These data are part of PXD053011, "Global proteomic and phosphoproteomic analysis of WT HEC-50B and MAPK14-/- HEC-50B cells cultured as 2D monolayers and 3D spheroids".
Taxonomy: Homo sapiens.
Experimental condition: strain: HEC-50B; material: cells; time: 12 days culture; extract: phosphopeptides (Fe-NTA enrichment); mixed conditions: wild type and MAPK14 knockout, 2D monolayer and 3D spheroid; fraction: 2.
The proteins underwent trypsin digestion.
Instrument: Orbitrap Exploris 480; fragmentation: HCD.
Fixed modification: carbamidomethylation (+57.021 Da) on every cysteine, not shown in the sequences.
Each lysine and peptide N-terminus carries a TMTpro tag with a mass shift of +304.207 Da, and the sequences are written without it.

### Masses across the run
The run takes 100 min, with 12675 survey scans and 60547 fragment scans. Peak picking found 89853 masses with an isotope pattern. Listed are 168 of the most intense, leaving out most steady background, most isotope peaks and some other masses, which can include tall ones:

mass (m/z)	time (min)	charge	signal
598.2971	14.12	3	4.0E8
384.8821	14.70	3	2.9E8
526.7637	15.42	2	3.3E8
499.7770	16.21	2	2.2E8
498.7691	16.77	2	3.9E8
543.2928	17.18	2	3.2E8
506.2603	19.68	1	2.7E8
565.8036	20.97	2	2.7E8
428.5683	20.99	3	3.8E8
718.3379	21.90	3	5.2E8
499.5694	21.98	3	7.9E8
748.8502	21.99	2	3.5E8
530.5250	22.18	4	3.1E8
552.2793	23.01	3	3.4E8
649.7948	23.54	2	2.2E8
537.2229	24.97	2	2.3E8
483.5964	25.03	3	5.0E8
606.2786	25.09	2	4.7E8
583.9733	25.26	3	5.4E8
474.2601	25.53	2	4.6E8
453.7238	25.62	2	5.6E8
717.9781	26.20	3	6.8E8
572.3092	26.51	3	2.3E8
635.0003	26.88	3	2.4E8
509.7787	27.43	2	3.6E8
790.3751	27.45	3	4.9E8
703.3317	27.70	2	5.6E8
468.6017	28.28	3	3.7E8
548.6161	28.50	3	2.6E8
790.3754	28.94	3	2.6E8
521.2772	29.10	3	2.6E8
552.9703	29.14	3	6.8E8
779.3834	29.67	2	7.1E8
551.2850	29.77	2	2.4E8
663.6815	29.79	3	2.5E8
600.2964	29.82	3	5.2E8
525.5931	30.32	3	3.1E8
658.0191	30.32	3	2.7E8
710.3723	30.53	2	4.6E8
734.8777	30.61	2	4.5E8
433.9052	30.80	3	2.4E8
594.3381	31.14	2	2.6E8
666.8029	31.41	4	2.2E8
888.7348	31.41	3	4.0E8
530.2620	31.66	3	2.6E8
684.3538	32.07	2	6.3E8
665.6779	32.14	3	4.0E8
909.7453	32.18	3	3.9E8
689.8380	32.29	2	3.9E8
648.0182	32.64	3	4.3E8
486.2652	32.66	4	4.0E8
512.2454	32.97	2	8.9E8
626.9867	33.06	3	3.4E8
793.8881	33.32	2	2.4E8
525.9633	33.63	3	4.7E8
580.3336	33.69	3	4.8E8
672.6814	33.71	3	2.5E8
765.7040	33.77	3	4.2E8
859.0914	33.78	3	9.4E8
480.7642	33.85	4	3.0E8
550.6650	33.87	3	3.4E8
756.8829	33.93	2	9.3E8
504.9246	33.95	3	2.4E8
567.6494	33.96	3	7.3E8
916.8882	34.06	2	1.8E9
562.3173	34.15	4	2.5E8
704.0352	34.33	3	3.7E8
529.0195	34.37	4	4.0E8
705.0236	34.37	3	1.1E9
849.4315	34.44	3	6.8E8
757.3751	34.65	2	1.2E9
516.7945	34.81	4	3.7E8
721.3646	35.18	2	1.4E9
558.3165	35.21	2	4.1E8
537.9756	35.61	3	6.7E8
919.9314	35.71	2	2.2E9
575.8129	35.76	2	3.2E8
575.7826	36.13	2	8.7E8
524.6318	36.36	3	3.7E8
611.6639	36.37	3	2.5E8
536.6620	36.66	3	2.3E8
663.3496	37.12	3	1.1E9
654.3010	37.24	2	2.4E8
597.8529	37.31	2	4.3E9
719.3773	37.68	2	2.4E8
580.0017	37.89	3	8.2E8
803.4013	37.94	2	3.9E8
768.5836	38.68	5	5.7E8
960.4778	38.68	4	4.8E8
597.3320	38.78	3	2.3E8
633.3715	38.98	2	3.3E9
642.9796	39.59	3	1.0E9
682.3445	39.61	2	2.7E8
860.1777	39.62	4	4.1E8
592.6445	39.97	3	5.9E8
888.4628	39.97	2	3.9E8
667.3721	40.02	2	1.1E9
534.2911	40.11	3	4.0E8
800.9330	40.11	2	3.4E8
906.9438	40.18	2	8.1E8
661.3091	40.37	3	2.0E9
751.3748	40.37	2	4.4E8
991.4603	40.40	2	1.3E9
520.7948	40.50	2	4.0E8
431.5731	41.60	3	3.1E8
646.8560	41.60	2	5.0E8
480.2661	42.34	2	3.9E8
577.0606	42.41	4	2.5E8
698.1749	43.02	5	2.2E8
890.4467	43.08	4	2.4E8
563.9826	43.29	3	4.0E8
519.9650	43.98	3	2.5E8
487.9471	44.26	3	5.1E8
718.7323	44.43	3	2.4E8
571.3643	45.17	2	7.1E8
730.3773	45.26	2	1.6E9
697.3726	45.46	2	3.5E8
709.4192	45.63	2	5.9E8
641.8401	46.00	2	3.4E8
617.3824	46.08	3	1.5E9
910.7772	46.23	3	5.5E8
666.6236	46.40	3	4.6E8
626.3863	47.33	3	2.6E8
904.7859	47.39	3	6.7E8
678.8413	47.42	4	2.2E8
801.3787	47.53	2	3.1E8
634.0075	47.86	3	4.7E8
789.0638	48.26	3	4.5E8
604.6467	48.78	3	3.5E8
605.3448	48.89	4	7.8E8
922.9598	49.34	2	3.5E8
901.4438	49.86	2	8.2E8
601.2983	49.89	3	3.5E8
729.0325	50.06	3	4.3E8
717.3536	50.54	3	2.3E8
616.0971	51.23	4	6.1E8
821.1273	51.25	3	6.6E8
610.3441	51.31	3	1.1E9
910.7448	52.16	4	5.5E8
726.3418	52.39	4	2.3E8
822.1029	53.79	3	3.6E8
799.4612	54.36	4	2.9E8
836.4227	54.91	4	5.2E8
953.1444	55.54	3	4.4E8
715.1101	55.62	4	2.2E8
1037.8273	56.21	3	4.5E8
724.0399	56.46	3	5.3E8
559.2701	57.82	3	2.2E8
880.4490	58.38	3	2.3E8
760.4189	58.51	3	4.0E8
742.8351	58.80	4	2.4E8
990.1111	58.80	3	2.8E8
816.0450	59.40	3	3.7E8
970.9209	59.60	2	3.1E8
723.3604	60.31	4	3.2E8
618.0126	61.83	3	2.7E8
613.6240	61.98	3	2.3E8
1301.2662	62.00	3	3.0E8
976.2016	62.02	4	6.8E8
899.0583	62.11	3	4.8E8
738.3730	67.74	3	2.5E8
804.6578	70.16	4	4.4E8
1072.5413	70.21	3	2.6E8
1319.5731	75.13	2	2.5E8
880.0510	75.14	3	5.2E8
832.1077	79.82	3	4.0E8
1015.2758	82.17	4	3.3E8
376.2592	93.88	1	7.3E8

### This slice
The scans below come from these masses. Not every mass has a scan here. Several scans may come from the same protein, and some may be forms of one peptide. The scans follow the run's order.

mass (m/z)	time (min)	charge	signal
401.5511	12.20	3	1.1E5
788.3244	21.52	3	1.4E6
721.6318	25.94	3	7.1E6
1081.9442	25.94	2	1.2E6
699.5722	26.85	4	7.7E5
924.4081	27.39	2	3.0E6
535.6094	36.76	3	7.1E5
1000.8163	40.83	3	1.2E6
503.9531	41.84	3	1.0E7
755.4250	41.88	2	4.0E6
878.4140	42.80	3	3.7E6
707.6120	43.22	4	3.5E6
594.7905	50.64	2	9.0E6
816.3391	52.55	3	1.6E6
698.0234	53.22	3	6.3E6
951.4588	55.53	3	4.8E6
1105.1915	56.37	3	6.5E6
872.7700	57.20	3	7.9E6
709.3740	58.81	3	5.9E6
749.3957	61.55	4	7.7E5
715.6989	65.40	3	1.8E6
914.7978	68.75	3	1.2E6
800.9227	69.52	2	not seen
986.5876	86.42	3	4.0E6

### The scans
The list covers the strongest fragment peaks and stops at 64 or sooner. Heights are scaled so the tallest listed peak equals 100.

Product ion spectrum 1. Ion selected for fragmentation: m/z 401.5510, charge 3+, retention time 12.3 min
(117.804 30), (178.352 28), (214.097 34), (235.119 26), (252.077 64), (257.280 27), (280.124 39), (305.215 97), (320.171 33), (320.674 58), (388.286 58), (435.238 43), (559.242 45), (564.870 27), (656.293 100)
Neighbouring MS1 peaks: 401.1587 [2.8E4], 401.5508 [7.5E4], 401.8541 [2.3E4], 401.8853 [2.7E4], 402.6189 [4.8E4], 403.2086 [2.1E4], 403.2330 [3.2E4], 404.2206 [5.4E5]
Match: no peptide assigned

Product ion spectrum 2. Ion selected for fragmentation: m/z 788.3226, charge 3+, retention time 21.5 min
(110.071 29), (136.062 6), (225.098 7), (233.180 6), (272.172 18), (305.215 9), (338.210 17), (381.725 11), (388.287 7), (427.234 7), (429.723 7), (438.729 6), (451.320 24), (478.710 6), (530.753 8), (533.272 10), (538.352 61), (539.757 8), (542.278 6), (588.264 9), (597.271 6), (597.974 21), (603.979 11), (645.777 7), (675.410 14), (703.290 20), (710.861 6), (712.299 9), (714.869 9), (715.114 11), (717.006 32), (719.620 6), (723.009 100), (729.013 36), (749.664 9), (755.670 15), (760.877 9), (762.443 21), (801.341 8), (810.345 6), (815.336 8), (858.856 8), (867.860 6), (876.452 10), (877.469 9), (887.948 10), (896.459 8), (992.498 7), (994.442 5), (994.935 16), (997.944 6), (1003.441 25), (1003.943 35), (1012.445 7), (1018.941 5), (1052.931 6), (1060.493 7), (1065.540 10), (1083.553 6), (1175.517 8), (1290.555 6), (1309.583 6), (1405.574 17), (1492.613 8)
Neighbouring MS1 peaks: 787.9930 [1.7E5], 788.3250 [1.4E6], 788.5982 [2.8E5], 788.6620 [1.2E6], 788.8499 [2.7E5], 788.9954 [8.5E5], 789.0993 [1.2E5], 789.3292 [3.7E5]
Match: SRSGS[Phospho]DS[Phospho]DDDDSHSK [20%]; else SRS[Phospho]GSDS[Phospho]DDDDSHSK [20%]; else S[Phospho]RSGSDS[Phospho]DDDDSHSK [20%]; else S[Phospho]RS[Phospho]GSDSDDDDSHSK [10%]
The site of the modification is ambiguous.
From: Pre-mRNA-processing factor 40 homolog A (PRPF40A, O75400), if the peptide is right
Assigned peaks, assuming the first: 110.071 Imm-H | 305.215 intact tag | 338.210 y3 2+ | 381.725 y4 2+ | 438.729 b6-H3PO4 2+ | 451.320 y1 | 478.710 b6-H2O 2+ | 538.352 y2 | 675.410 y3 | 755.670 precursor-H3PO4 3+ | 762.443 y4 | 876.452 b6-H3PO4 | 877.469 y5 | 992.498 y6

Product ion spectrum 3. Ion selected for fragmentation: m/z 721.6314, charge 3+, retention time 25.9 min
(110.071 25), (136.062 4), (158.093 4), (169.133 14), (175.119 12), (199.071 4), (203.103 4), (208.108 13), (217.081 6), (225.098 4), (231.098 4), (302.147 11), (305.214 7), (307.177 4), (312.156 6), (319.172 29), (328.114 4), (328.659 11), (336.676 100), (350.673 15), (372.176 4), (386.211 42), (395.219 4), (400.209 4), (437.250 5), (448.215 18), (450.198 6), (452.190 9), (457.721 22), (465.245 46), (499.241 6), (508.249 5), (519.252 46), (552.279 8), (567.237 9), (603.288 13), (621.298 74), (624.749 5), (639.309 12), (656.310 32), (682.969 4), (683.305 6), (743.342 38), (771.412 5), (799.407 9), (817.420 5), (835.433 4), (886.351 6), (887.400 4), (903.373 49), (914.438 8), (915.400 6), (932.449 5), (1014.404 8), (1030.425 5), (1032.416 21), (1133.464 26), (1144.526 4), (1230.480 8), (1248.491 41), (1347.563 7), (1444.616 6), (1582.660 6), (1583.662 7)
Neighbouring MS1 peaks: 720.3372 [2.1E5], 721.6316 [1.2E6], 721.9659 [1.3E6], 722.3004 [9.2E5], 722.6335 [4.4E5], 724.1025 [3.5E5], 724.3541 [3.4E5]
Match: CSS[Phospho]PVDTECSHAEGSR [99%]
From: Serine/threonine-protein phosphatase 6 regulatory subunit 2 (PPP6R2, O75170)
Assigned peaks: 110.071 Imm-H | 158.093 y1-NH3 | 175.119 y1 | 199.071 internal DT-H2O | 203.103 internal TE-CO | 217.081 internal DT | 225.098 internal SH | 231.098 internal TE | 302.147 y3-NH3 | 305.214 intact tag | 312.156 internal PVD | 319.172 y3 | 328.659 y6 2+ | 372.176 y7 2+ | 437.250 a1 | 448.215 y4 | 452.190 y8 2+ | 465.245 b1 | 519.252 y5 | 552.279 b2 | 567.237 y10 2+ | 621.298 b3-H3PO4 | 624.749 y11 2+ | 656.310 y6 | 743.342 y7 | 817.420 b5-H3PO4 | 886.351 y8-NH3 | 887.400 a5 | 903.373 y8 | 915.400 b5 | 932.449 b6-H3PO4 | 1014.404 y9-H2O | 1030.425 b6 | 1032.416 y9 | 1133.464 y10 | 1230.480 y11-H2O | 1248.491 y11 | 1347.563 y12 | 1444.616 y13

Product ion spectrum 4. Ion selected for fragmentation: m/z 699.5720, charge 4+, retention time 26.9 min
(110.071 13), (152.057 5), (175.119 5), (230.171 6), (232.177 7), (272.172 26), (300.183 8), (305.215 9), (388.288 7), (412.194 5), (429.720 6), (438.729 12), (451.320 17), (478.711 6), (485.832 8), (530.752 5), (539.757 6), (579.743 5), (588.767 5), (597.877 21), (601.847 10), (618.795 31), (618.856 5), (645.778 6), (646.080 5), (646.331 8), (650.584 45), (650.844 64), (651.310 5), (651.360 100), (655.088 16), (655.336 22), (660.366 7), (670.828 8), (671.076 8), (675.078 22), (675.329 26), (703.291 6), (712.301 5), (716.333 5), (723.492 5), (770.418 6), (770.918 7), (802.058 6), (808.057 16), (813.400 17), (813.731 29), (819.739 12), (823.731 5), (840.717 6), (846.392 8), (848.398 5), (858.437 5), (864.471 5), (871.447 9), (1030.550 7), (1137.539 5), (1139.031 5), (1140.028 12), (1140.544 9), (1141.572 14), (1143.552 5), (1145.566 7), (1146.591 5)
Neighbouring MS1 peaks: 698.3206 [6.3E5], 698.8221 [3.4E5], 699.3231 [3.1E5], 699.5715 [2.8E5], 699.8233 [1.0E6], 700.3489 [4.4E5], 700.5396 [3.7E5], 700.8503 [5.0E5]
Match: SRS[Phospho]GS[Phospho]DSDDDDSHSKK [15%]; else S[Phospho]RS[Phospho]GSDSDDDDSHSKK [10%]; else S[Phospho]RSGS[Phospho]DSDDDDSHSKK [10%]; else SRSGS[Phospho]DS[Phospho]DDDDSHSKK [10%]
The site of the modification is ambiguous.
From: Pre-mRNA-processing factor 40 homolog A (PRPF40A, O75400), if the peptide is right
Assigned peaks, assuming the first: 110.071 Imm-H | 305.215 intact tag | 451.320 y1 | 478.711 b6-H3PO4 2+ | 485.832 y3 2+ | 579.743 b8-H3PO4 2+ | 597.877 y5 2+ | 675.078 precursor-H3PO4 4+ | 675.329 precursor-H3PO4 4+ M+1 | 770.418 y8 2+ | 770.918 y8 2+ M+1 | 871.447 y10 2+

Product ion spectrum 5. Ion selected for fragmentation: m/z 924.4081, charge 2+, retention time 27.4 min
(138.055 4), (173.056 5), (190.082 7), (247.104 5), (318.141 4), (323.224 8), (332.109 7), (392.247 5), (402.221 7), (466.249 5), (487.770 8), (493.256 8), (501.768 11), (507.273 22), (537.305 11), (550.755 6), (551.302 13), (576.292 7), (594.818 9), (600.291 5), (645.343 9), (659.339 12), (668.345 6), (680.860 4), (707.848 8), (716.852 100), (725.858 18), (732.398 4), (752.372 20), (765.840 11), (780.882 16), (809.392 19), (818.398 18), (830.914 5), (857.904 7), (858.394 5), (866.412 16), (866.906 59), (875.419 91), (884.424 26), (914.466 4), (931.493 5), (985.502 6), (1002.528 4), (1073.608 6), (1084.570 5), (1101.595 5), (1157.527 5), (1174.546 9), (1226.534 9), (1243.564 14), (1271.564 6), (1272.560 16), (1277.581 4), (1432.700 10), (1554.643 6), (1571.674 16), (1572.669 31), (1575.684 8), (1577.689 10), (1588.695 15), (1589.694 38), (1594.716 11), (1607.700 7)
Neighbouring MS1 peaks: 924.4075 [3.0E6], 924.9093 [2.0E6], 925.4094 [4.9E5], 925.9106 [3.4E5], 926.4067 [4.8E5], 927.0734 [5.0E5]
Match: SDS[Phospho]RAQAVSEDAGGN [99%]
From: Eukaryotic translation initiation factor 3 subunit B (EIF3B, P55884)
Assigned peaks: 173.056 y2-NH3 | 190.082 y2 | 247.104 y3 | 318.141 y4 | 332.109 internal SED | 392.247 b1 | 501.768 b7-H3PO4 2+ | 507.273 b2 | 550.755 b7 2+ | 551.302 b8-H3PO4 2+ | 576.292 b3-H3PO4 | 594.818 b9-H3PO4 2+ | 600.291 b8 2+ | 659.339 b10-H3PO4 2+ | 716.852 b11-H3PO4 2+ | 732.398 b4-H3PO4 | 752.372 b12-H3PO4 2+ | 765.840 b11 2+ | 780.882 b13-H3PO4 2+ | 809.392 b14-H3PO4 2+ | 875.419 precursor-H3PO4 2+ | 931.493 b6-H3PO4 | 1002.528 b7-H3PO4 | 1101.595 b8-H3PO4 | 1157.527 y12-NH3 | 1174.546 y12 | 1243.564 y13-H3PO4 | 1432.700 b11-H3PO4

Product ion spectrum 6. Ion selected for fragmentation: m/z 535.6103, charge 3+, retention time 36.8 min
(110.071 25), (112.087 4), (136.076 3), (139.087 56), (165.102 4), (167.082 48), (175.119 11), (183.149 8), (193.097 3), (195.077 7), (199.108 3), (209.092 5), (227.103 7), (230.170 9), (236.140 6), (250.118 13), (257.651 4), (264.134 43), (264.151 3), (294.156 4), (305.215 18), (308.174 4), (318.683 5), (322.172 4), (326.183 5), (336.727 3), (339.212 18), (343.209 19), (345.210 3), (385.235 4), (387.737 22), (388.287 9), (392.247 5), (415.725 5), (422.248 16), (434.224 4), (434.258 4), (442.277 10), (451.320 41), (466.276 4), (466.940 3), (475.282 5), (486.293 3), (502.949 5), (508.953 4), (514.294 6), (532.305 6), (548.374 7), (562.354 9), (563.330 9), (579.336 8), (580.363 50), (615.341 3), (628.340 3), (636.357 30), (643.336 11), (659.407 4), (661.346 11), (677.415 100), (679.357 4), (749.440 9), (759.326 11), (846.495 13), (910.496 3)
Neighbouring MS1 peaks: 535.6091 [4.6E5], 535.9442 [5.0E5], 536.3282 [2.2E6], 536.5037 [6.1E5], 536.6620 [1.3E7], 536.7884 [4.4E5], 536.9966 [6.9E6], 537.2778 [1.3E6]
Match: ST[Phospho]GEPLGHVPAR [95%]
From: Lipoma-preferred partner (LPP, Q93052)
Assigned peaks: 110.071 Imm-H | 112.087 Imm-R-NH3 | 175.119 y1 | 294.156 internal GHV | 305.215 intact tag | 308.174 internal LGH | 318.683 y6 2+ | 326.183 y3-NH3 | 343.209 y3 | 392.247 b1 | 442.277 y4 | 475.282 b2-H3PO4 | 502.949 precursor-H3PO4 3+ | 532.305 b3-H3PO4 | 579.336 y5 | 636.357 y6 | 661.346 b4-H3PO4 | 749.440 y7 | 759.326 b4 | 846.495 y8

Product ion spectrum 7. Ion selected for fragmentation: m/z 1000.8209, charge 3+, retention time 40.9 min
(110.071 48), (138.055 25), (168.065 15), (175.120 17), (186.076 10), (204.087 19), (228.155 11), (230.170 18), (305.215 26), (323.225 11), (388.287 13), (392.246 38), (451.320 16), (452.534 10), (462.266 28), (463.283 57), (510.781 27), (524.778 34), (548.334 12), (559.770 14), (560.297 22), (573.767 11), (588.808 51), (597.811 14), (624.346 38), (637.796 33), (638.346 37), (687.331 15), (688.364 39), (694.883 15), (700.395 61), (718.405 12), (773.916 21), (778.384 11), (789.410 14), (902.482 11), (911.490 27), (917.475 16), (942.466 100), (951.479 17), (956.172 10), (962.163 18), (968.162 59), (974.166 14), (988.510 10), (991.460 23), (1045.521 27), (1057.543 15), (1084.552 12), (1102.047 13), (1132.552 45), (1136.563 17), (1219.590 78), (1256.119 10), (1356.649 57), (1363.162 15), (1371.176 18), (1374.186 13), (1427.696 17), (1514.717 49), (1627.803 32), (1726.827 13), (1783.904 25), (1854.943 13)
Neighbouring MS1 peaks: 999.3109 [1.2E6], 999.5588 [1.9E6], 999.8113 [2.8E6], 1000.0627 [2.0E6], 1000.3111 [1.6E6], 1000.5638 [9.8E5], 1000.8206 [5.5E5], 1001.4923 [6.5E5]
Match: SAPAS[Phospho]PNHAGVLSAHSSGAQTPESLSR [99%]
From: Forkhead box protein K2 (FOXK2, Q01167)
Assigned peaks: 110.071 Imm-H | 175.120 y1 | 305.215 intact tag | 392.246 b1 | 462.266 y4 | 463.283 b2 | 524.778 b8-H3PO4 2+ | 560.297 b9-H3PO4 2+ | 573.767 b8 2+ | 588.808 b10-H3PO4 2+ | 637.796 b10 2+ | 638.346 b11-H3PO4 2+ | 687.331 b11 2+ | 688.364 y6 | 694.883 b12-H3PO4 2+ | 700.395 b5-H3PO4 | 773.916 b14-H3PO4 2+ | 778.384 b13-H2O 2+ | 789.410 y7 | 911.490 b7-H3PO4 | 917.475 y8 | 968.162 precursor-H3PO4 3+ | 988.510 y9 | 991.460 b7-H2O | 1045.521 y10 | 1057.543 b20-H3PO4 2+ | 1102.047 y22 2+ | 1132.552 y11 | 1136.563 y23-H3PO4 2+ | 1219.590 y12 | 1256.119 y26-H3PO4 2+ | 1356.649 y13 | 1427.696 y14 | 1514.717 y15 | 1627.803 y16 | 1783.904 y18 | 1854.943 y19

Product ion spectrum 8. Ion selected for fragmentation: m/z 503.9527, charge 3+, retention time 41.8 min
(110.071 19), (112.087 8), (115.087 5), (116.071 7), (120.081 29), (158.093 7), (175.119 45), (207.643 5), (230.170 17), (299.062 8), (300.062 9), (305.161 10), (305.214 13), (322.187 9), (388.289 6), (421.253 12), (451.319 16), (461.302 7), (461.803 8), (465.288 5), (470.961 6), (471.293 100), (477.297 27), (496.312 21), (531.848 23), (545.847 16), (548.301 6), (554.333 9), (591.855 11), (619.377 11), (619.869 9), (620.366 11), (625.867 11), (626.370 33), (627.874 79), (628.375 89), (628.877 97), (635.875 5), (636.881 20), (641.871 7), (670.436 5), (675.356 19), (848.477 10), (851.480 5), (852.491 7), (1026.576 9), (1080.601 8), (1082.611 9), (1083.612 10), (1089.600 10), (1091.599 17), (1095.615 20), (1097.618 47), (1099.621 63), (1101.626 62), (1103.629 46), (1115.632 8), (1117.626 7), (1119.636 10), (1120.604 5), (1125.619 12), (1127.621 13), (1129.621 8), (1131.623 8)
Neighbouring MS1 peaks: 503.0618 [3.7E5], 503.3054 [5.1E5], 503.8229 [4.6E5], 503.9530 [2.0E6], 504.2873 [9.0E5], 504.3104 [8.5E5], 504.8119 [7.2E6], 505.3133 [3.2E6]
Match: KGAGS[Phospho]VFR [99%]
From: Large ribosomal subunit protein uL2 (RPL8, P62917)
Assigned peaks: 112.087 Imm-R-NH3 | 120.081 Imm-F | 158.093 y1-NH3 | 175.119 y1 | 305.161 y2-NH3 | 305.214 intact tag | 322.187 y2 | 421.253 y3 | 461.803 b4 2+ | 471.293 precursor-H3PO4 3+ | 496.312 b5-H3PO4 2+ | 545.847 b6-H3PO4 2+ | 619.377 b7-H3PO4 2+ | 675.356 y7-H3PO4 | 1089.600 b5

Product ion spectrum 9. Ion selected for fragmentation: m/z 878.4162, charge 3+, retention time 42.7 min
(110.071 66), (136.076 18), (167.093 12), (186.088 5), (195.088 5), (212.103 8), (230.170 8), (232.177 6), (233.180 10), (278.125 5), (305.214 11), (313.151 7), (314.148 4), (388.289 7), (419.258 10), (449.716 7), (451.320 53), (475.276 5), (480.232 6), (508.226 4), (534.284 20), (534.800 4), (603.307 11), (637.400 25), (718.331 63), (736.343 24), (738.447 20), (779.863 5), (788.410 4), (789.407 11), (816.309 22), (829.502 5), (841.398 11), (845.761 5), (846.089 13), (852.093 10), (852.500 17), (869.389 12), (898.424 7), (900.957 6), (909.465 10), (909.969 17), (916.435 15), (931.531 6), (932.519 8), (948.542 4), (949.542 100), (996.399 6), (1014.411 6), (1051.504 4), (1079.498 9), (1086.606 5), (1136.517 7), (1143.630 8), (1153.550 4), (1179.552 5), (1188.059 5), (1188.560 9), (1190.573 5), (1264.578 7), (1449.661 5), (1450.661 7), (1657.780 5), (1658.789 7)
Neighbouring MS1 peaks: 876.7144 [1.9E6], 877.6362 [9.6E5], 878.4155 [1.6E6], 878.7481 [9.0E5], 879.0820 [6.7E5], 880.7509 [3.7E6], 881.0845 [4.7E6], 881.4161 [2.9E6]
Match: NDS[Phospho]DPTYGQQGHPNTWK [99%]
From: Lipoma-preferred partner (LPP, Q93052)
Assigned peaks: 110.071 Imm-H | 136.076 Imm-Y | 167.093 internal GH-CO | 186.088 internal GQ | 195.088 internal GH | 212.103 internal PN | 305.214 intact tag | 313.151 internal PNT | 314.148 internal GQQ | 419.258 b1 | 451.320 y1 | 475.276 y5 2+ | 534.284 b2 | 534.800 y6-H2O 2+ | 603.307 b3-H3PO4 | 637.400 y2 | 718.331 b4-H3PO4 | 738.447 y3 | 816.309 b4 | 845.761 precursor-H3PO4 3+ | 846.089 precursor-H3PO4 3+ M+1 | 900.957 y13-NH3 2+ | 909.465 y13 2+ | 909.969 y13 2+ M+1 | 916.435 b6-H3PO4 | 931.531 y5-H2O | 932.519 y5-NH3 | 949.542 y5 | 996.399 b6-H2O | 1014.411 b6 | 1079.498 b7-H3PO4 | 1086.606 y6 | 1136.517 b8-H3PO4 | 1143.630 y7 | 1264.578 b9-H3PO4 | 1449.661 b11-H3PO4 | 1450.661 b11-H3PO4 M+1

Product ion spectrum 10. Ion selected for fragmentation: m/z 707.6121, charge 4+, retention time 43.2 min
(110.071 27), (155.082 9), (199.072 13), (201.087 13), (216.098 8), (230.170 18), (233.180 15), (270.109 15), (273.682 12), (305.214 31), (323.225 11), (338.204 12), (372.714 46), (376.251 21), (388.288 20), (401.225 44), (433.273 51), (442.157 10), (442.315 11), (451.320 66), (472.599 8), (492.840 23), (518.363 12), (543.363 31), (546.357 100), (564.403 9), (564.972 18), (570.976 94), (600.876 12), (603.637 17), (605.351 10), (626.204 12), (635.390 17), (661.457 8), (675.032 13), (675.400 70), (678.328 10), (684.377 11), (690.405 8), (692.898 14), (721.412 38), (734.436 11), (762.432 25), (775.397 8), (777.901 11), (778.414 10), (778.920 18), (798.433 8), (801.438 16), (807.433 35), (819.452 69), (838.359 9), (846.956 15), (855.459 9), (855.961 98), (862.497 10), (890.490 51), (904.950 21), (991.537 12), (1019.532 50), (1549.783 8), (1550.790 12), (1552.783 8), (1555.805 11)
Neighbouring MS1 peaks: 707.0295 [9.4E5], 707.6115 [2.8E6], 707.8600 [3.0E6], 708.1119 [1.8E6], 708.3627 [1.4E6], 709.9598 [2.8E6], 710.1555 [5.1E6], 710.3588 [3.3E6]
Match: AGLESGAEPGDGDS[Phospho]DTTKK [99%]
From: H/ACA ribonucleoprotein complex subunit DKC1 (DKC1, O60832)
Assigned peaks: 155.082 internal PG | 201.087 internal AE | 216.098 internal SGA | 270.109 internal PGD | 305.214 intact tag | 376.251 b1 | 433.273 b2 | 442.157 internal PGDGD | 442.315 y2 2+ | 451.320 y1 | 492.840 y3 2+ | 518.363 a3 | 543.363 y4 2+ | 546.357 b3 | 600.876 y5 2+ | 603.637 y11 3+ | 635.390 y6-H3PO4 2+ | 675.400 b4 | 684.377 y6 2+ | 692.898 y7-H3PO4 2+ | 721.412 y8-H3PO4 2+ | 734.436 a5 | 762.432 b5 | 778.920 y9-H3PO4 2+ | 801.438 b6-H2O | 807.433 y10-H3PO4 2+ | 819.452 b6 | 855.961 y11-H3PO4 2+ | 862.497 a7 | 890.490 b7 | 904.950 y11 2+ | 991.537 a8 | 1019.532 b8

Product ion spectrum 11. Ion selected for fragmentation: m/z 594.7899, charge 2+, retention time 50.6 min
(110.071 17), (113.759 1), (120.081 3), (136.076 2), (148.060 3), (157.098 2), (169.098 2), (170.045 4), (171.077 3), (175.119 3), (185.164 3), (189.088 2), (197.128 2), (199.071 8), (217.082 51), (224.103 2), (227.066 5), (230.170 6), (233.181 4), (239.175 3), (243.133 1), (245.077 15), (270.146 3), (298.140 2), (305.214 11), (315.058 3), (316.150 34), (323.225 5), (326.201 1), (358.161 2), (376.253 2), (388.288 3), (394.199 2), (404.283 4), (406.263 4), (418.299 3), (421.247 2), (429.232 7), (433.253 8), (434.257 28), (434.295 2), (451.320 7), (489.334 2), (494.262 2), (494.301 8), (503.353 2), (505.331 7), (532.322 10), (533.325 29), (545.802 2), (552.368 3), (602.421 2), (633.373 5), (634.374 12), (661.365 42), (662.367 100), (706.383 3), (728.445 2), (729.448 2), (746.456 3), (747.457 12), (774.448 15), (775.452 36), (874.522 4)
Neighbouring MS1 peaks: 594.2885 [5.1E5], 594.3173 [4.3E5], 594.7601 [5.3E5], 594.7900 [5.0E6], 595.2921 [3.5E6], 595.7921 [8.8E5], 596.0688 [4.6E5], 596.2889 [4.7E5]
Match: EVELVS[Phospho]E [99%]
From: H/ACA ribonucleoprotein complex subunit DKC1 (DKC1, O60832)
Assigned peaks: 148.060 y1 | 217.082 y2-H3PO4 | 243.133 internal EL | 305.214 intact tag | 315.058 y2 | 316.150 y3-H3PO4 | 406.263 a1 | 429.232 y4-H3PO4 | 434.257 b1 | 505.331 a2 | 533.325 b2 | 545.802 precursor-H3PO4 2+ | 634.374 a3 | 662.367 b3 | 747.457 a4 | 775.452 b4 | 874.522 b5

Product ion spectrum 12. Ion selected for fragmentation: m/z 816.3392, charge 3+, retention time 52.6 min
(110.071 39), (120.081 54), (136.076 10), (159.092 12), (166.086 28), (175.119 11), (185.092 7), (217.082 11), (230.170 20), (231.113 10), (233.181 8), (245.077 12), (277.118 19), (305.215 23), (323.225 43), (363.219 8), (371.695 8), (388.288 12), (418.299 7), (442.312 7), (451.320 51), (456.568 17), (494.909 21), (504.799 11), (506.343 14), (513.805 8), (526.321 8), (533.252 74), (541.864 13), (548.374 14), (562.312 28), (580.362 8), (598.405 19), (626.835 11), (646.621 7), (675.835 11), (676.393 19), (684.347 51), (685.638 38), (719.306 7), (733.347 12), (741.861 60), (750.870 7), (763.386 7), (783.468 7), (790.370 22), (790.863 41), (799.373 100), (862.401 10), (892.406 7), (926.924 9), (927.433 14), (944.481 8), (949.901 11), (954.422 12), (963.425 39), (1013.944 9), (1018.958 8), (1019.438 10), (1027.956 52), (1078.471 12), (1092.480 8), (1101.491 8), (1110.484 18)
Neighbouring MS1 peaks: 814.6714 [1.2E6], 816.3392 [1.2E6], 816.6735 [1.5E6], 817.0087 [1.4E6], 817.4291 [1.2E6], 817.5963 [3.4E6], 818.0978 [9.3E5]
Match: YREVRDEDDDWS[Phospho]SDEF [80%]; else YREVRDEDDDWSS[Phospho]DEF [20%]
The site of the modification is ambiguous.
From: DNA-directed RNA polymerase II subunit GRINL1A (POLR2M, P0CAP2)
Assigned peaks, assuming the first: 120.081 Imm-F | 136.076 Imm-Y | 159.092 Imm-W | 166.086 y1 | 217.082 internal DE-CO | 245.077 internal DE | 277.118 y2-H2O | 305.215 intact tag | 504.799 b5 2+ | 562.312 b6 2+ | 626.835 b7 2+ | 675.835 b8-NH3 2+ | 684.347 b8 2+ | 733.347 b9-NH3 2+ | 741.861 b9 2+ | 790.370 b10-H2O 2+ | 790.863 b10-NH3 2+ | 799.373 b10 2+ | 892.406 b11 2+ | 926.924 b12-H3PO4 2+ | 927.433 b12-H3PO4 2+ M+1 | 1019.438 b13 2+ | 1027.956 b14-H3PO4 2+ | 1092.480 b15-H3PO4 2+

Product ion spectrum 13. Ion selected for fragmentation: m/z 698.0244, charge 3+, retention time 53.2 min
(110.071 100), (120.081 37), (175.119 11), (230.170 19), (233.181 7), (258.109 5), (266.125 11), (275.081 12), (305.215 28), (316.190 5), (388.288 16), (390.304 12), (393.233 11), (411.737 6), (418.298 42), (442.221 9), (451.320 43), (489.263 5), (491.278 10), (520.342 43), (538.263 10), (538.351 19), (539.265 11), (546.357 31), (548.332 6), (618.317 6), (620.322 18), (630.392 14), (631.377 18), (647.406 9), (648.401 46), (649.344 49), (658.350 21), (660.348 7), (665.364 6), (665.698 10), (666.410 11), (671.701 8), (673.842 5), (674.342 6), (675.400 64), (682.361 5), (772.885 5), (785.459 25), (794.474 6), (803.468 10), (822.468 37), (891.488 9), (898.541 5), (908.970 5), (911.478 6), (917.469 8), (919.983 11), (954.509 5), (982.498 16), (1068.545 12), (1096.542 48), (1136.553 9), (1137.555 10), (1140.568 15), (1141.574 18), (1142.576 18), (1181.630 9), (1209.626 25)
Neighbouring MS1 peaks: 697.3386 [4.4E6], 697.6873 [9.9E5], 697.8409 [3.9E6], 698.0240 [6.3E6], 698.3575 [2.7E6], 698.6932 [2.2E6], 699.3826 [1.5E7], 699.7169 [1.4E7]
Match: IQEFCNLHQS[Phospho]K [99%]
From: Cytosolic Fe-S cluster assembly factor NUBP1 (NUBP1, P53384)
Assigned peaks: 110.071 Imm-H | 120.081 Imm-F | 258.109 internal QE | 266.125 internal HQ | 275.081 internal CN | 305.215 intact tag | 390.304 a1 | 393.233 y4-H3PO4 2+ | 418.298 b1 | 442.221 y4 2+ | 451.320 y1 | 520.342 y2-H3PO4 | 546.357 b2 | 618.317 y2 | 647.406 a3 | 648.401 y3-H3PO4 | 660.348 y8-H3PO4 2+ | 665.364 precursor-H3PO4 3+ | 665.698 precursor-H3PO4 3+ M+1 | 673.842 b8 2+ | 674.342 b8 2+ M+1 | 675.400 b3 | 785.459 y4-H3PO4 | 794.474 a4 | 822.468 b4 | 898.541 y5-H3PO4 | 954.509 a5 | 982.498 b5 | 1068.545 a6 | 1096.542 b6 | 1181.630 a7 | 1209.626 b7

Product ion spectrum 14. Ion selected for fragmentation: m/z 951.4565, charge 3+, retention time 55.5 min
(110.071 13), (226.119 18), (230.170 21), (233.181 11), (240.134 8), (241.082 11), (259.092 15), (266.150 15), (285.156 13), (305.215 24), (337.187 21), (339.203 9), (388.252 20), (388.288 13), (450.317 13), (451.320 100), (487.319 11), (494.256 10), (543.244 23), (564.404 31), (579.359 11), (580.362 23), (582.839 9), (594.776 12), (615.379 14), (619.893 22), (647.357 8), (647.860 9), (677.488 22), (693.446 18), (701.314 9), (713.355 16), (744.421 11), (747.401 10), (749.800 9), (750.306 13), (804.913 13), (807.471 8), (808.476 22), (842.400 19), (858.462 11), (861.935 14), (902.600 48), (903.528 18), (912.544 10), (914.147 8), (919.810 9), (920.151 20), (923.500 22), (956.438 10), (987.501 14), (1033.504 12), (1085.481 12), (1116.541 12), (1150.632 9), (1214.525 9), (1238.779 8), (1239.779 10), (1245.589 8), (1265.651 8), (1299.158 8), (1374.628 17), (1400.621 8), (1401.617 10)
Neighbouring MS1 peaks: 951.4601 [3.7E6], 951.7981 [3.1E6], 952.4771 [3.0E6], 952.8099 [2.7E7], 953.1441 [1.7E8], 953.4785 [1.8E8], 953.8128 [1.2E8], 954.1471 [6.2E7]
Match: RESESES[Phospho]DET[Phospho]PPAAPQLIK [40%]; else RESES[Phospho]ES[Phospho]DETPPAAPQLIK [20%]; else RESES[Phospho]ESDET[Phospho]PPAAPQLIK [15%]
The site of the modification is ambiguous.
From: H/ACA ribonucleoprotein complex subunit DKC1 (DKC1, O60832), if the peptide is right
Assigned peaks, assuming the first: 240.134 internal PAA | 266.150 internal PPA | 305.215 intact tag | 337.187 internal PPAA | 339.203 b3 2+ | 451.320 y1 | 487.319 y6 2+ | 564.404 y2 | 619.893 y9 2+ | 677.488 y3 | 902.600 y5 | 1238.779 y9 | 1239.779 y9 M+1

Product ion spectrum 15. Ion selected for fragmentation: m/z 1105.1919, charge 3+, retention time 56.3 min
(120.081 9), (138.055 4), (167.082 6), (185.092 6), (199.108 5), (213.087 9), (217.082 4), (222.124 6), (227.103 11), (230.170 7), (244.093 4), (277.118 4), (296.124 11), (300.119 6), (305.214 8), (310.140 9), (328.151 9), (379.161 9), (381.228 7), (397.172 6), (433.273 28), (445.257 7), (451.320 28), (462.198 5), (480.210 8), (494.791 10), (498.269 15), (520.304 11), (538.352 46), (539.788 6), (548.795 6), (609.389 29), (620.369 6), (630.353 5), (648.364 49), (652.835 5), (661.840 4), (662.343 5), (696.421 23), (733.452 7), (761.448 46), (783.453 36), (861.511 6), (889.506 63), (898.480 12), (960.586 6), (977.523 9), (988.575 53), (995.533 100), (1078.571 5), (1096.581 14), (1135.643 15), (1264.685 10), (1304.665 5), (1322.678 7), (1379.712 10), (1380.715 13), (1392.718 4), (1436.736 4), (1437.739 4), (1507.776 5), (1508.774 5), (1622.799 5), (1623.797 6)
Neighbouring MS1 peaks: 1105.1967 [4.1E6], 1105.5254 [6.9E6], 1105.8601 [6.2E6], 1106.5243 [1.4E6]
Match: QSQIQVFEDGADTTS[Phospho]PETPDSSASK [80%]; else QSQIQVFEDGADTT[Phospho]SPETPDSSASK [10%]; else QSQIQVFEDGADT[Phospho]TSPETPDSSASK [10%]
The site of the modification is ambiguous.
From: Dynactin subunit 1 (DCTN1, Q14203)
Assigned peaks, assuming the first: 120.081 Imm-F | 185.092 internal PD-CO | 199.108 internal TP | 213.087 internal PD | 217.082 internal DT | 227.103 internal PE | 244.093 internal DGA | 277.118 internal FE | 300.119 internal PDS | 305.214 intact tag | 310.140 internal PET-H2O | 328.151 internal PET | 433.273 b1 | 451.320 y1 | 498.269 y7 2+ | 520.304 b2 | 538.352 y2 | 539.788 y8-H2O 2+ | 548.795 y8 2+ | 609.389 y3 | 620.369 a3 | 630.353 b3-H2O | 648.364 b3 | 652.835 y10-H2O 2+ | 661.840 y10 2+ | 662.343 y10 2+ M+1 | 696.421 y4 | 733.452 a4 | 761.448 b4 | 783.453 y5 | 861.511 a5 | 889.506 b5 | 898.480 y6 | 960.586 a6 | 977.523 y7-H2O | 988.575 b6 | 995.533 y7 | 1078.571 y8-H2O | 1096.581 y8 | 1135.643 b7 | 1264.685 b8 | 1304.665 y10-H2O | 1322.678 y10 | 1379.712 b9 | 1380.715 b9 M+1 | 1436.736 b10 | 1437.739 b10 M+1 | 1507.776 b11 | 1508.774 b11 M+1 | 1622.799 b12 | 1623.797 b12 M+1

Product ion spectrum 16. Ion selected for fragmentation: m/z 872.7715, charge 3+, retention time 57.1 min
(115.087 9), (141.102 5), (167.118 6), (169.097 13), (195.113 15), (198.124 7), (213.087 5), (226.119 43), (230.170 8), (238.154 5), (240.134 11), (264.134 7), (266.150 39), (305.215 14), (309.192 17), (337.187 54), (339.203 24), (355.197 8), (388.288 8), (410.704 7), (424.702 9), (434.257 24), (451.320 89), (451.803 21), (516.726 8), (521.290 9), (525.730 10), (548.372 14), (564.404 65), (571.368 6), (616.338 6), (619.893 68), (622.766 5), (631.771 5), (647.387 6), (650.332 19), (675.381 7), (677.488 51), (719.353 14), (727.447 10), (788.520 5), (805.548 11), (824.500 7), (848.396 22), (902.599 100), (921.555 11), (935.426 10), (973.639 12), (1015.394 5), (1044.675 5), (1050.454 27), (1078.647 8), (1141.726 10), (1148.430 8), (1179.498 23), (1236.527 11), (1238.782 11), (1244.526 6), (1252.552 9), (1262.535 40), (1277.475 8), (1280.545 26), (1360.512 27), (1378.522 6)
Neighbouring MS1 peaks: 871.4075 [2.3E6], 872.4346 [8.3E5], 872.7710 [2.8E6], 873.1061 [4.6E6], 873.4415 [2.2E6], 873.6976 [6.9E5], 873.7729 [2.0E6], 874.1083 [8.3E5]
Match: ESES[Phospho]ESDETPPAAPQLIK [98%]
From: H/ACA ribonucleoprotein complex subunit DKC1 (DKC1, O60832)
Assigned peaks: 141.102 internal PA-CO | 167.118 internal PP-CO | 169.097 internal PA | 195.113 internal PP | 198.124 internal PQ-CO | 226.119 internal PQ | 240.134 internal PAA | 266.150 internal PPA | 305.215 intact tag | 337.187 internal PPAA | 339.203 internal PQL | 434.257 b1 | 451.320 y1 | 451.803 y5 2+ | 521.290 b2 | 564.404 y2 | 571.368 y8 2+ | 619.893 y9 2+ | 650.332 b3 | 677.488 y3 | 719.353 b4-H3PO4 | 788.520 y4-NH3 | 805.548 y4 | 848.396 b5-H3PO4 | 902.599 y5 | 935.426 b6-H3PO4 | 973.639 y6 | 1015.394 b6-H2O | 1044.675 y7 | 1050.454 b7-H3PO4 | 1141.726 y8 | 1148.430 b7 | 1179.498 b8-H3PO4 | 1238.782 y9 | 1277.475 b8 | 1280.545 b9-H3PO4 | 1360.512 b9-H2O | 1378.522 b9

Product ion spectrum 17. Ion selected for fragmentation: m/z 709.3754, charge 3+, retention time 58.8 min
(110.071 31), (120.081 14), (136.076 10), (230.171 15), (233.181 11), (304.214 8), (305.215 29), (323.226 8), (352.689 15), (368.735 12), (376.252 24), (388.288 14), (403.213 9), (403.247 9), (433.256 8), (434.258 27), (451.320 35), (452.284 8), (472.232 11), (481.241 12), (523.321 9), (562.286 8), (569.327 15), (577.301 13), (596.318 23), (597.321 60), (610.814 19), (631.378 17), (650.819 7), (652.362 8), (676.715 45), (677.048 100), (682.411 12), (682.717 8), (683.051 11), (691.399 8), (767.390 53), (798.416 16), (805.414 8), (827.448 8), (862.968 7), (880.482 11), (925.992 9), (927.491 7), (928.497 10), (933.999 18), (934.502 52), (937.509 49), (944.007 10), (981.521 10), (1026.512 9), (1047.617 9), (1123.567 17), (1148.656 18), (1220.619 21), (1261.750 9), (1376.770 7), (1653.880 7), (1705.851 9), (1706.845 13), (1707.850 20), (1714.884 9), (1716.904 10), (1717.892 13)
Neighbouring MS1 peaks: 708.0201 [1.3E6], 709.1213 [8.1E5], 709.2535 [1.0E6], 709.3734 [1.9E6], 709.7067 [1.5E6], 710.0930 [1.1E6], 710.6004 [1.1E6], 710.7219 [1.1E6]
Match: AFEDITLES[Phospho]ERK [99%]
From: Pre-mRNA-processing factor 40 homolog A (PRPF40A, O75400)
Assigned peaks: 120.081 Imm-F | 304.214 y2 2+ | 305.215 intact tag | 368.735 y3 2+ | 376.252 b1 | 403.247 y4-H3PO4 2+ | 451.320 y1 | 523.321 b2 | 631.378 y8-H3PO4 2+ | 652.362 b3 | 676.715 precursor-H3PO4 3+ | 677.048 precursor-H3PO4 3+ M+1 | 767.390 b4 | 981.521 b6 | 1047.617 y6-H3PO4 | 1148.656 y7-H3PO4 | 1261.750 y8-H3PO4 | 1376.770 y9-H3PO4

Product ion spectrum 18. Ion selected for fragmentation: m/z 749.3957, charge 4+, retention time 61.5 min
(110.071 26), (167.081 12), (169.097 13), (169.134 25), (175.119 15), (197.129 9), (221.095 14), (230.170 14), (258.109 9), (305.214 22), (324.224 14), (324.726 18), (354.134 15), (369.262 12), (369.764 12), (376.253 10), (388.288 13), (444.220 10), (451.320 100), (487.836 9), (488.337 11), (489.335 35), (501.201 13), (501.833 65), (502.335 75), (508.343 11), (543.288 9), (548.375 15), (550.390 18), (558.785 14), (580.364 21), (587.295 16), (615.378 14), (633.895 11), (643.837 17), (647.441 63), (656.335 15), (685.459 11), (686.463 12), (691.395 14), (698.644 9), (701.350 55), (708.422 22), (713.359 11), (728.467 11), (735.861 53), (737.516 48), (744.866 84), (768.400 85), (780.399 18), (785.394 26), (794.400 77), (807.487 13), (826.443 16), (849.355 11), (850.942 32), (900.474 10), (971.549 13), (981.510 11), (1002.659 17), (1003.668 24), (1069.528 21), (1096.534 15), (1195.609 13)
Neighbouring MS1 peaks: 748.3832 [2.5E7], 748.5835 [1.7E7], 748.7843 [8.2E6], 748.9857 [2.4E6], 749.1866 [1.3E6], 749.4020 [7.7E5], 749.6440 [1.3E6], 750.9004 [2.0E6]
Match: DRPQEADGIDSVIVVDNVPQVGPDR [99%]
From: Eukaryotic translation initiation factor 3 subunit B (EIF3B, P55884)
Assigned peaks: 175.119 y1 | 305.214 intact tag | 444.220 y4 | 543.288 y5 | 558.785 b7 2+ | 587.295 b8 2+ | 643.837 b9 2+ | 701.350 b10 2+ | 735.861 b11-H2O 2+ | 744.866 b11 2+ | 768.400 y7 | 785.394 b12-H2O 2+ | 794.400 b12 2+ | 850.942 b13 2+ | 900.474 b14 2+ | 981.510 y9 | 1096.534 y10 | 1195.609 y11

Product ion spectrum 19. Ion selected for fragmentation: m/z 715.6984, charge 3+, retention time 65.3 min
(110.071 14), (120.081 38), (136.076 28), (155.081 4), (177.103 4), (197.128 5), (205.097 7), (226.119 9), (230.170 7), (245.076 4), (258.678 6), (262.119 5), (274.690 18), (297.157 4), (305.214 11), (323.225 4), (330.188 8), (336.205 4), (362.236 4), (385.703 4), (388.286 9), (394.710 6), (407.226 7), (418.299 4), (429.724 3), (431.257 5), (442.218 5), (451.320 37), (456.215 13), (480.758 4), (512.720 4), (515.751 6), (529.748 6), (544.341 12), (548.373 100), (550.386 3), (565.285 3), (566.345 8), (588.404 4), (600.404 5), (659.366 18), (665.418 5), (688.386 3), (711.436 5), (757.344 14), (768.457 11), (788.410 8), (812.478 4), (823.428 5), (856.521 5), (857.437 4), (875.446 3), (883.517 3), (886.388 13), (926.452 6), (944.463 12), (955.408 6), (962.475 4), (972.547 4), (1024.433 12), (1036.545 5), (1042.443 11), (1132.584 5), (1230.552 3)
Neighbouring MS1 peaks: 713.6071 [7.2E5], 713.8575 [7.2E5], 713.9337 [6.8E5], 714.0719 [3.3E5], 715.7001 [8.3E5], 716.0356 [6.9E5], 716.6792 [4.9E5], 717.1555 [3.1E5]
Match: GS[Phospho]LDESSLGFGYPK [99%]
From: TNF receptor-associated factor 4 (TRAF4, Q9BUZ4)
Assigned peaks: 120.081 Imm-F | 136.076 Imm-Y | 177.103 internal GF-CO | 205.097 internal GF | 245.076 internal DE | 262.119 internal GFG | 274.690 y2 2+ | 305.214 intact tag | 362.236 b1 | 431.257 b2-H3PO4 | 451.320 y1 | 544.341 b3-H3PO4 | 548.373 y2 | 659.366 b4-H3PO4 | 711.436 y3 | 757.344 b4 | 768.457 y4 | 788.410 b5-H3PO4 | 875.446 b6-H3PO4 | 886.388 b5 | 955.408 b6-H2O | 962.475 b7-H3PO4 | 972.547 y6 | 1042.443 b7-H2O | 1132.584 b9-H3PO4 | 1230.552 b9

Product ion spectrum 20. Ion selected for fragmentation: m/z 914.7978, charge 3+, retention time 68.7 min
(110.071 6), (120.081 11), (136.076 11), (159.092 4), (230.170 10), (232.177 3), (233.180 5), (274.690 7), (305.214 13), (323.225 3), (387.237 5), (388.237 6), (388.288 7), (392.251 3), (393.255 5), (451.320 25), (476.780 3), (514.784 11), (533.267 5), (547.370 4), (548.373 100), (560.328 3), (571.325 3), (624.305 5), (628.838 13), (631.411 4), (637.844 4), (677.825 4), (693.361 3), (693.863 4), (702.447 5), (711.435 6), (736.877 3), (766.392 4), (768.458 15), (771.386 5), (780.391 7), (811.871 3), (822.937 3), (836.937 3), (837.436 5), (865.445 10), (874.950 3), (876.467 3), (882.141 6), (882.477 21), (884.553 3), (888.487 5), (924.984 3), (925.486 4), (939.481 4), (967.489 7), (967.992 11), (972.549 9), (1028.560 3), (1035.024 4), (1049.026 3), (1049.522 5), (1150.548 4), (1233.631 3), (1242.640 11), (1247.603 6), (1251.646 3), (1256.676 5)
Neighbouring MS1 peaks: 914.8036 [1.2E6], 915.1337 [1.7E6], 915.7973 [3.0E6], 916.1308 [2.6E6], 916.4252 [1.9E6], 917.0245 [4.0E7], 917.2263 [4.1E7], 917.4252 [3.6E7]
Relative to scan 19, the neutral mass is about 597.30 Da heavier. The peaks in common include scan 19's y1, y2, y2 2+, y3, y4 and y6.
Match: PGTWRGS[Phospho]LDESSLGFGYPK [65%]; else PGT[Phospho]WRGSLDESSLGFGYPK [5%]
The site of the modification is ambiguous.
From: TNF receptor-associated factor 4 (TRAF4, Q9BUZ4), if the peptide is right
Assigned peaks, assuming the first: 120.081 Imm-F | 136.076 Imm-Y | 159.092 Imm-W | 274.690 y2 2+ | 305.214 intact tag | 451.320 y1 | 514.784 b7-H3PO4 2+ | 548.373 y2 | 571.325 b8-H3PO4 2+ | 628.838 b9-H3PO4 2+ | 677.825 b9 2+ | 693.361 b10-H3PO4 2+ | 693.863 b10-H3PO4 2+ M+1 | 711.435 y3 | 736.877 b11-H3PO4 2+ | 768.458 y4 | 780.391 b12-H3PO4 2+ | 836.937 b13-H3PO4 2+ | 837.436 b13-H3PO4 2+ M+1 | 865.445 b14-H3PO4 2+ | 882.141 precursor-H3PO4 3+ | 967.489 b16-H3PO4 2+ | 967.992 b16-H3PO4 2+ M+1 | 972.549 y6 | 1028.560 b7-H3PO4 | 1049.026 b17-H3PO4 2+ | 1049.522 b17-H3PO4 2+ M+1 | 1256.676 b9-H3PO4

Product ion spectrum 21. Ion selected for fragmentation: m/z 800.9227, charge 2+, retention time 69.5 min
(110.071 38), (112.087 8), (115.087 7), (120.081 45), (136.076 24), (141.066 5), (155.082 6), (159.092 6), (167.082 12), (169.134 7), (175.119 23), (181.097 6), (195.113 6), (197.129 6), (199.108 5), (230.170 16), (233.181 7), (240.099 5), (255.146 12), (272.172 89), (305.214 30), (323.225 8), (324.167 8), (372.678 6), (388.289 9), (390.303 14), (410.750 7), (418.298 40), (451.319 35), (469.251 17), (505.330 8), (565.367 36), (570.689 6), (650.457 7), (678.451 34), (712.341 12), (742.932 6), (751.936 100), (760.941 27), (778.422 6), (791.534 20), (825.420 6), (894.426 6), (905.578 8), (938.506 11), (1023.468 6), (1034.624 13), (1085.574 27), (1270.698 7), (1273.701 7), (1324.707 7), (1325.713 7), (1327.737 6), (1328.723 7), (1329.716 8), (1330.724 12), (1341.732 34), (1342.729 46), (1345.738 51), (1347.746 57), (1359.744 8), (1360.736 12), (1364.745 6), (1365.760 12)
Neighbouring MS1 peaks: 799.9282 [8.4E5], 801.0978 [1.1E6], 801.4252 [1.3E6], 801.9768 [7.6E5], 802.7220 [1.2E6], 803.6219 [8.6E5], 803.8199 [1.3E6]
Match: LFLINEQS[Phospho]PR [99%]
From: Nucleolus and neural progenitor protein (NEPRO, Q6NW34)
Assigned peaks: 112.087 Imm-R-NH3 | 120.081 Imm-F | 175.119 y1 | 255.146 y2-NH3 | 272.172 y2 | 305.214 intact tag | 390.303 a1 | 418.298 b1 | 469.251 y4-H3PO4 | 565.367 b2 | 650.457 a3 | 678.451 b3 | 712.341 y6-H3PO4 | 751.936 precursor-H3PO4 2+ | 791.534 b4 | 825.420 y7-H3PO4 | 905.578 b5 | 938.506 y8-H3PO4 | 1034.624 b6 | 1085.574 y9-H3PO4

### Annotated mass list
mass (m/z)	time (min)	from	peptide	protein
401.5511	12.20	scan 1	not assigned	-
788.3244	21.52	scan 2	SRSGS[Phospho]DS[Phospho]DDDDSHSK (only a guess)	PRPF40A, if the peptide is right
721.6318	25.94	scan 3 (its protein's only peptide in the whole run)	CSS[Phospho]PVDTECSHAEGSR	PPP6R2 (rests on one peptide)
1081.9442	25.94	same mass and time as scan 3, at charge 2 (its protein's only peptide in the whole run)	CSS[Phospho]PVDTECSHAEGSR	PPP6R2 (rests on one peptide)
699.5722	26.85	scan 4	SRS[Phospho]GS[Phospho]DSDDDDSHSKK (only a guess)	PRPF40A, if the peptide is right
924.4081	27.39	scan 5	SDS[Phospho]RAQAVSEDAGGN	EIF3B
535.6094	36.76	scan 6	ST[Phospho]GEPLGHVPAR	LPP
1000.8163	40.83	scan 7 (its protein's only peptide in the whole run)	SAPAS[Phospho]PNHAGVLSAHSSGAQTPESLSR	FOXK2 (rests on one peptide)
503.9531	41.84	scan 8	KGAGS[Phospho]VFR	RPL8
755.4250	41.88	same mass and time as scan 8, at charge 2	KGAGS[Phospho]VFR	RPL8
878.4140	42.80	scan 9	NDS[Phospho]DPTYGQQGHPNTWK	LPP
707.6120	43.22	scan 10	AGLESGAEPGDGDS[Phospho]DTTKK	DKC1
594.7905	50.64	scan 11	EVELVS[Phospho]E	DKC1
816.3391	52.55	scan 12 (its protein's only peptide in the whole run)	YREVRDEDDDWS[Phospho]SDEF (site uncertain)	POLR2M (rests on one peptide)
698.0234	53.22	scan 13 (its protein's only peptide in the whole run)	IQEFCNLHQS[Phospho]K	NUBP1 (rests on one peptide)
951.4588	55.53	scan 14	RESESES[Phospho]DET[Phospho]PPAAPQLIK (only a guess)	DKC1, if the peptide is right
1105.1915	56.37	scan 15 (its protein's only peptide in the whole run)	QSQIQVFEDGADTTS[Phospho]PETPDSSASK (site uncertain)	DCTN1 (rests on one peptide)
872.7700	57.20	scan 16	ESES[Phospho]ESDETPPAAPQLIK	DKC1
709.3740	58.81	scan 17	AFEDITLES[Phospho]ERK	PRPF40A
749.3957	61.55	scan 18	DRPQEADGIDSVIVVDNVPQVGPDR	EIF3B
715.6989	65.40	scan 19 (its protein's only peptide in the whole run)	GS[Phospho]LDESSLGFGYPK	TRAF4 (rests on one peptide)
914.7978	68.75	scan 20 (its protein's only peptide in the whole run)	PGTWRGS[Phospho]LDESSLGFGYPK (uncertain)	TRAF4, if the peptide is right (rests on one peptide)
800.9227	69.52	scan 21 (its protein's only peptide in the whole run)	LFLINEQS[Phospho]PR	NEPRO (rests on one peptide)
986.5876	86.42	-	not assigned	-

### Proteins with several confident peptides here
- Scans 5 and 18: 2 peptides of Eukaryotic translation initiation factor 3 subunit B (EIF3B, P55884). These scans cover residues 117-131 and 175-199 of its 814 residues.
- Scans 6 and 9: 2 peptides of Lipoma-preferred partner (LPP, Q93052). These scans cover residues 11-22 and 311-327 of its 612 residues.
- Scans 10, 11 and 16: 3 peptides of H/ACA ribonucleoprotein complex subunit DKC1 (DKC1, O60832). These scans cover residues 450-467, 481-499 and 508-514 of its 514 residues. Scan 14 may belong here too.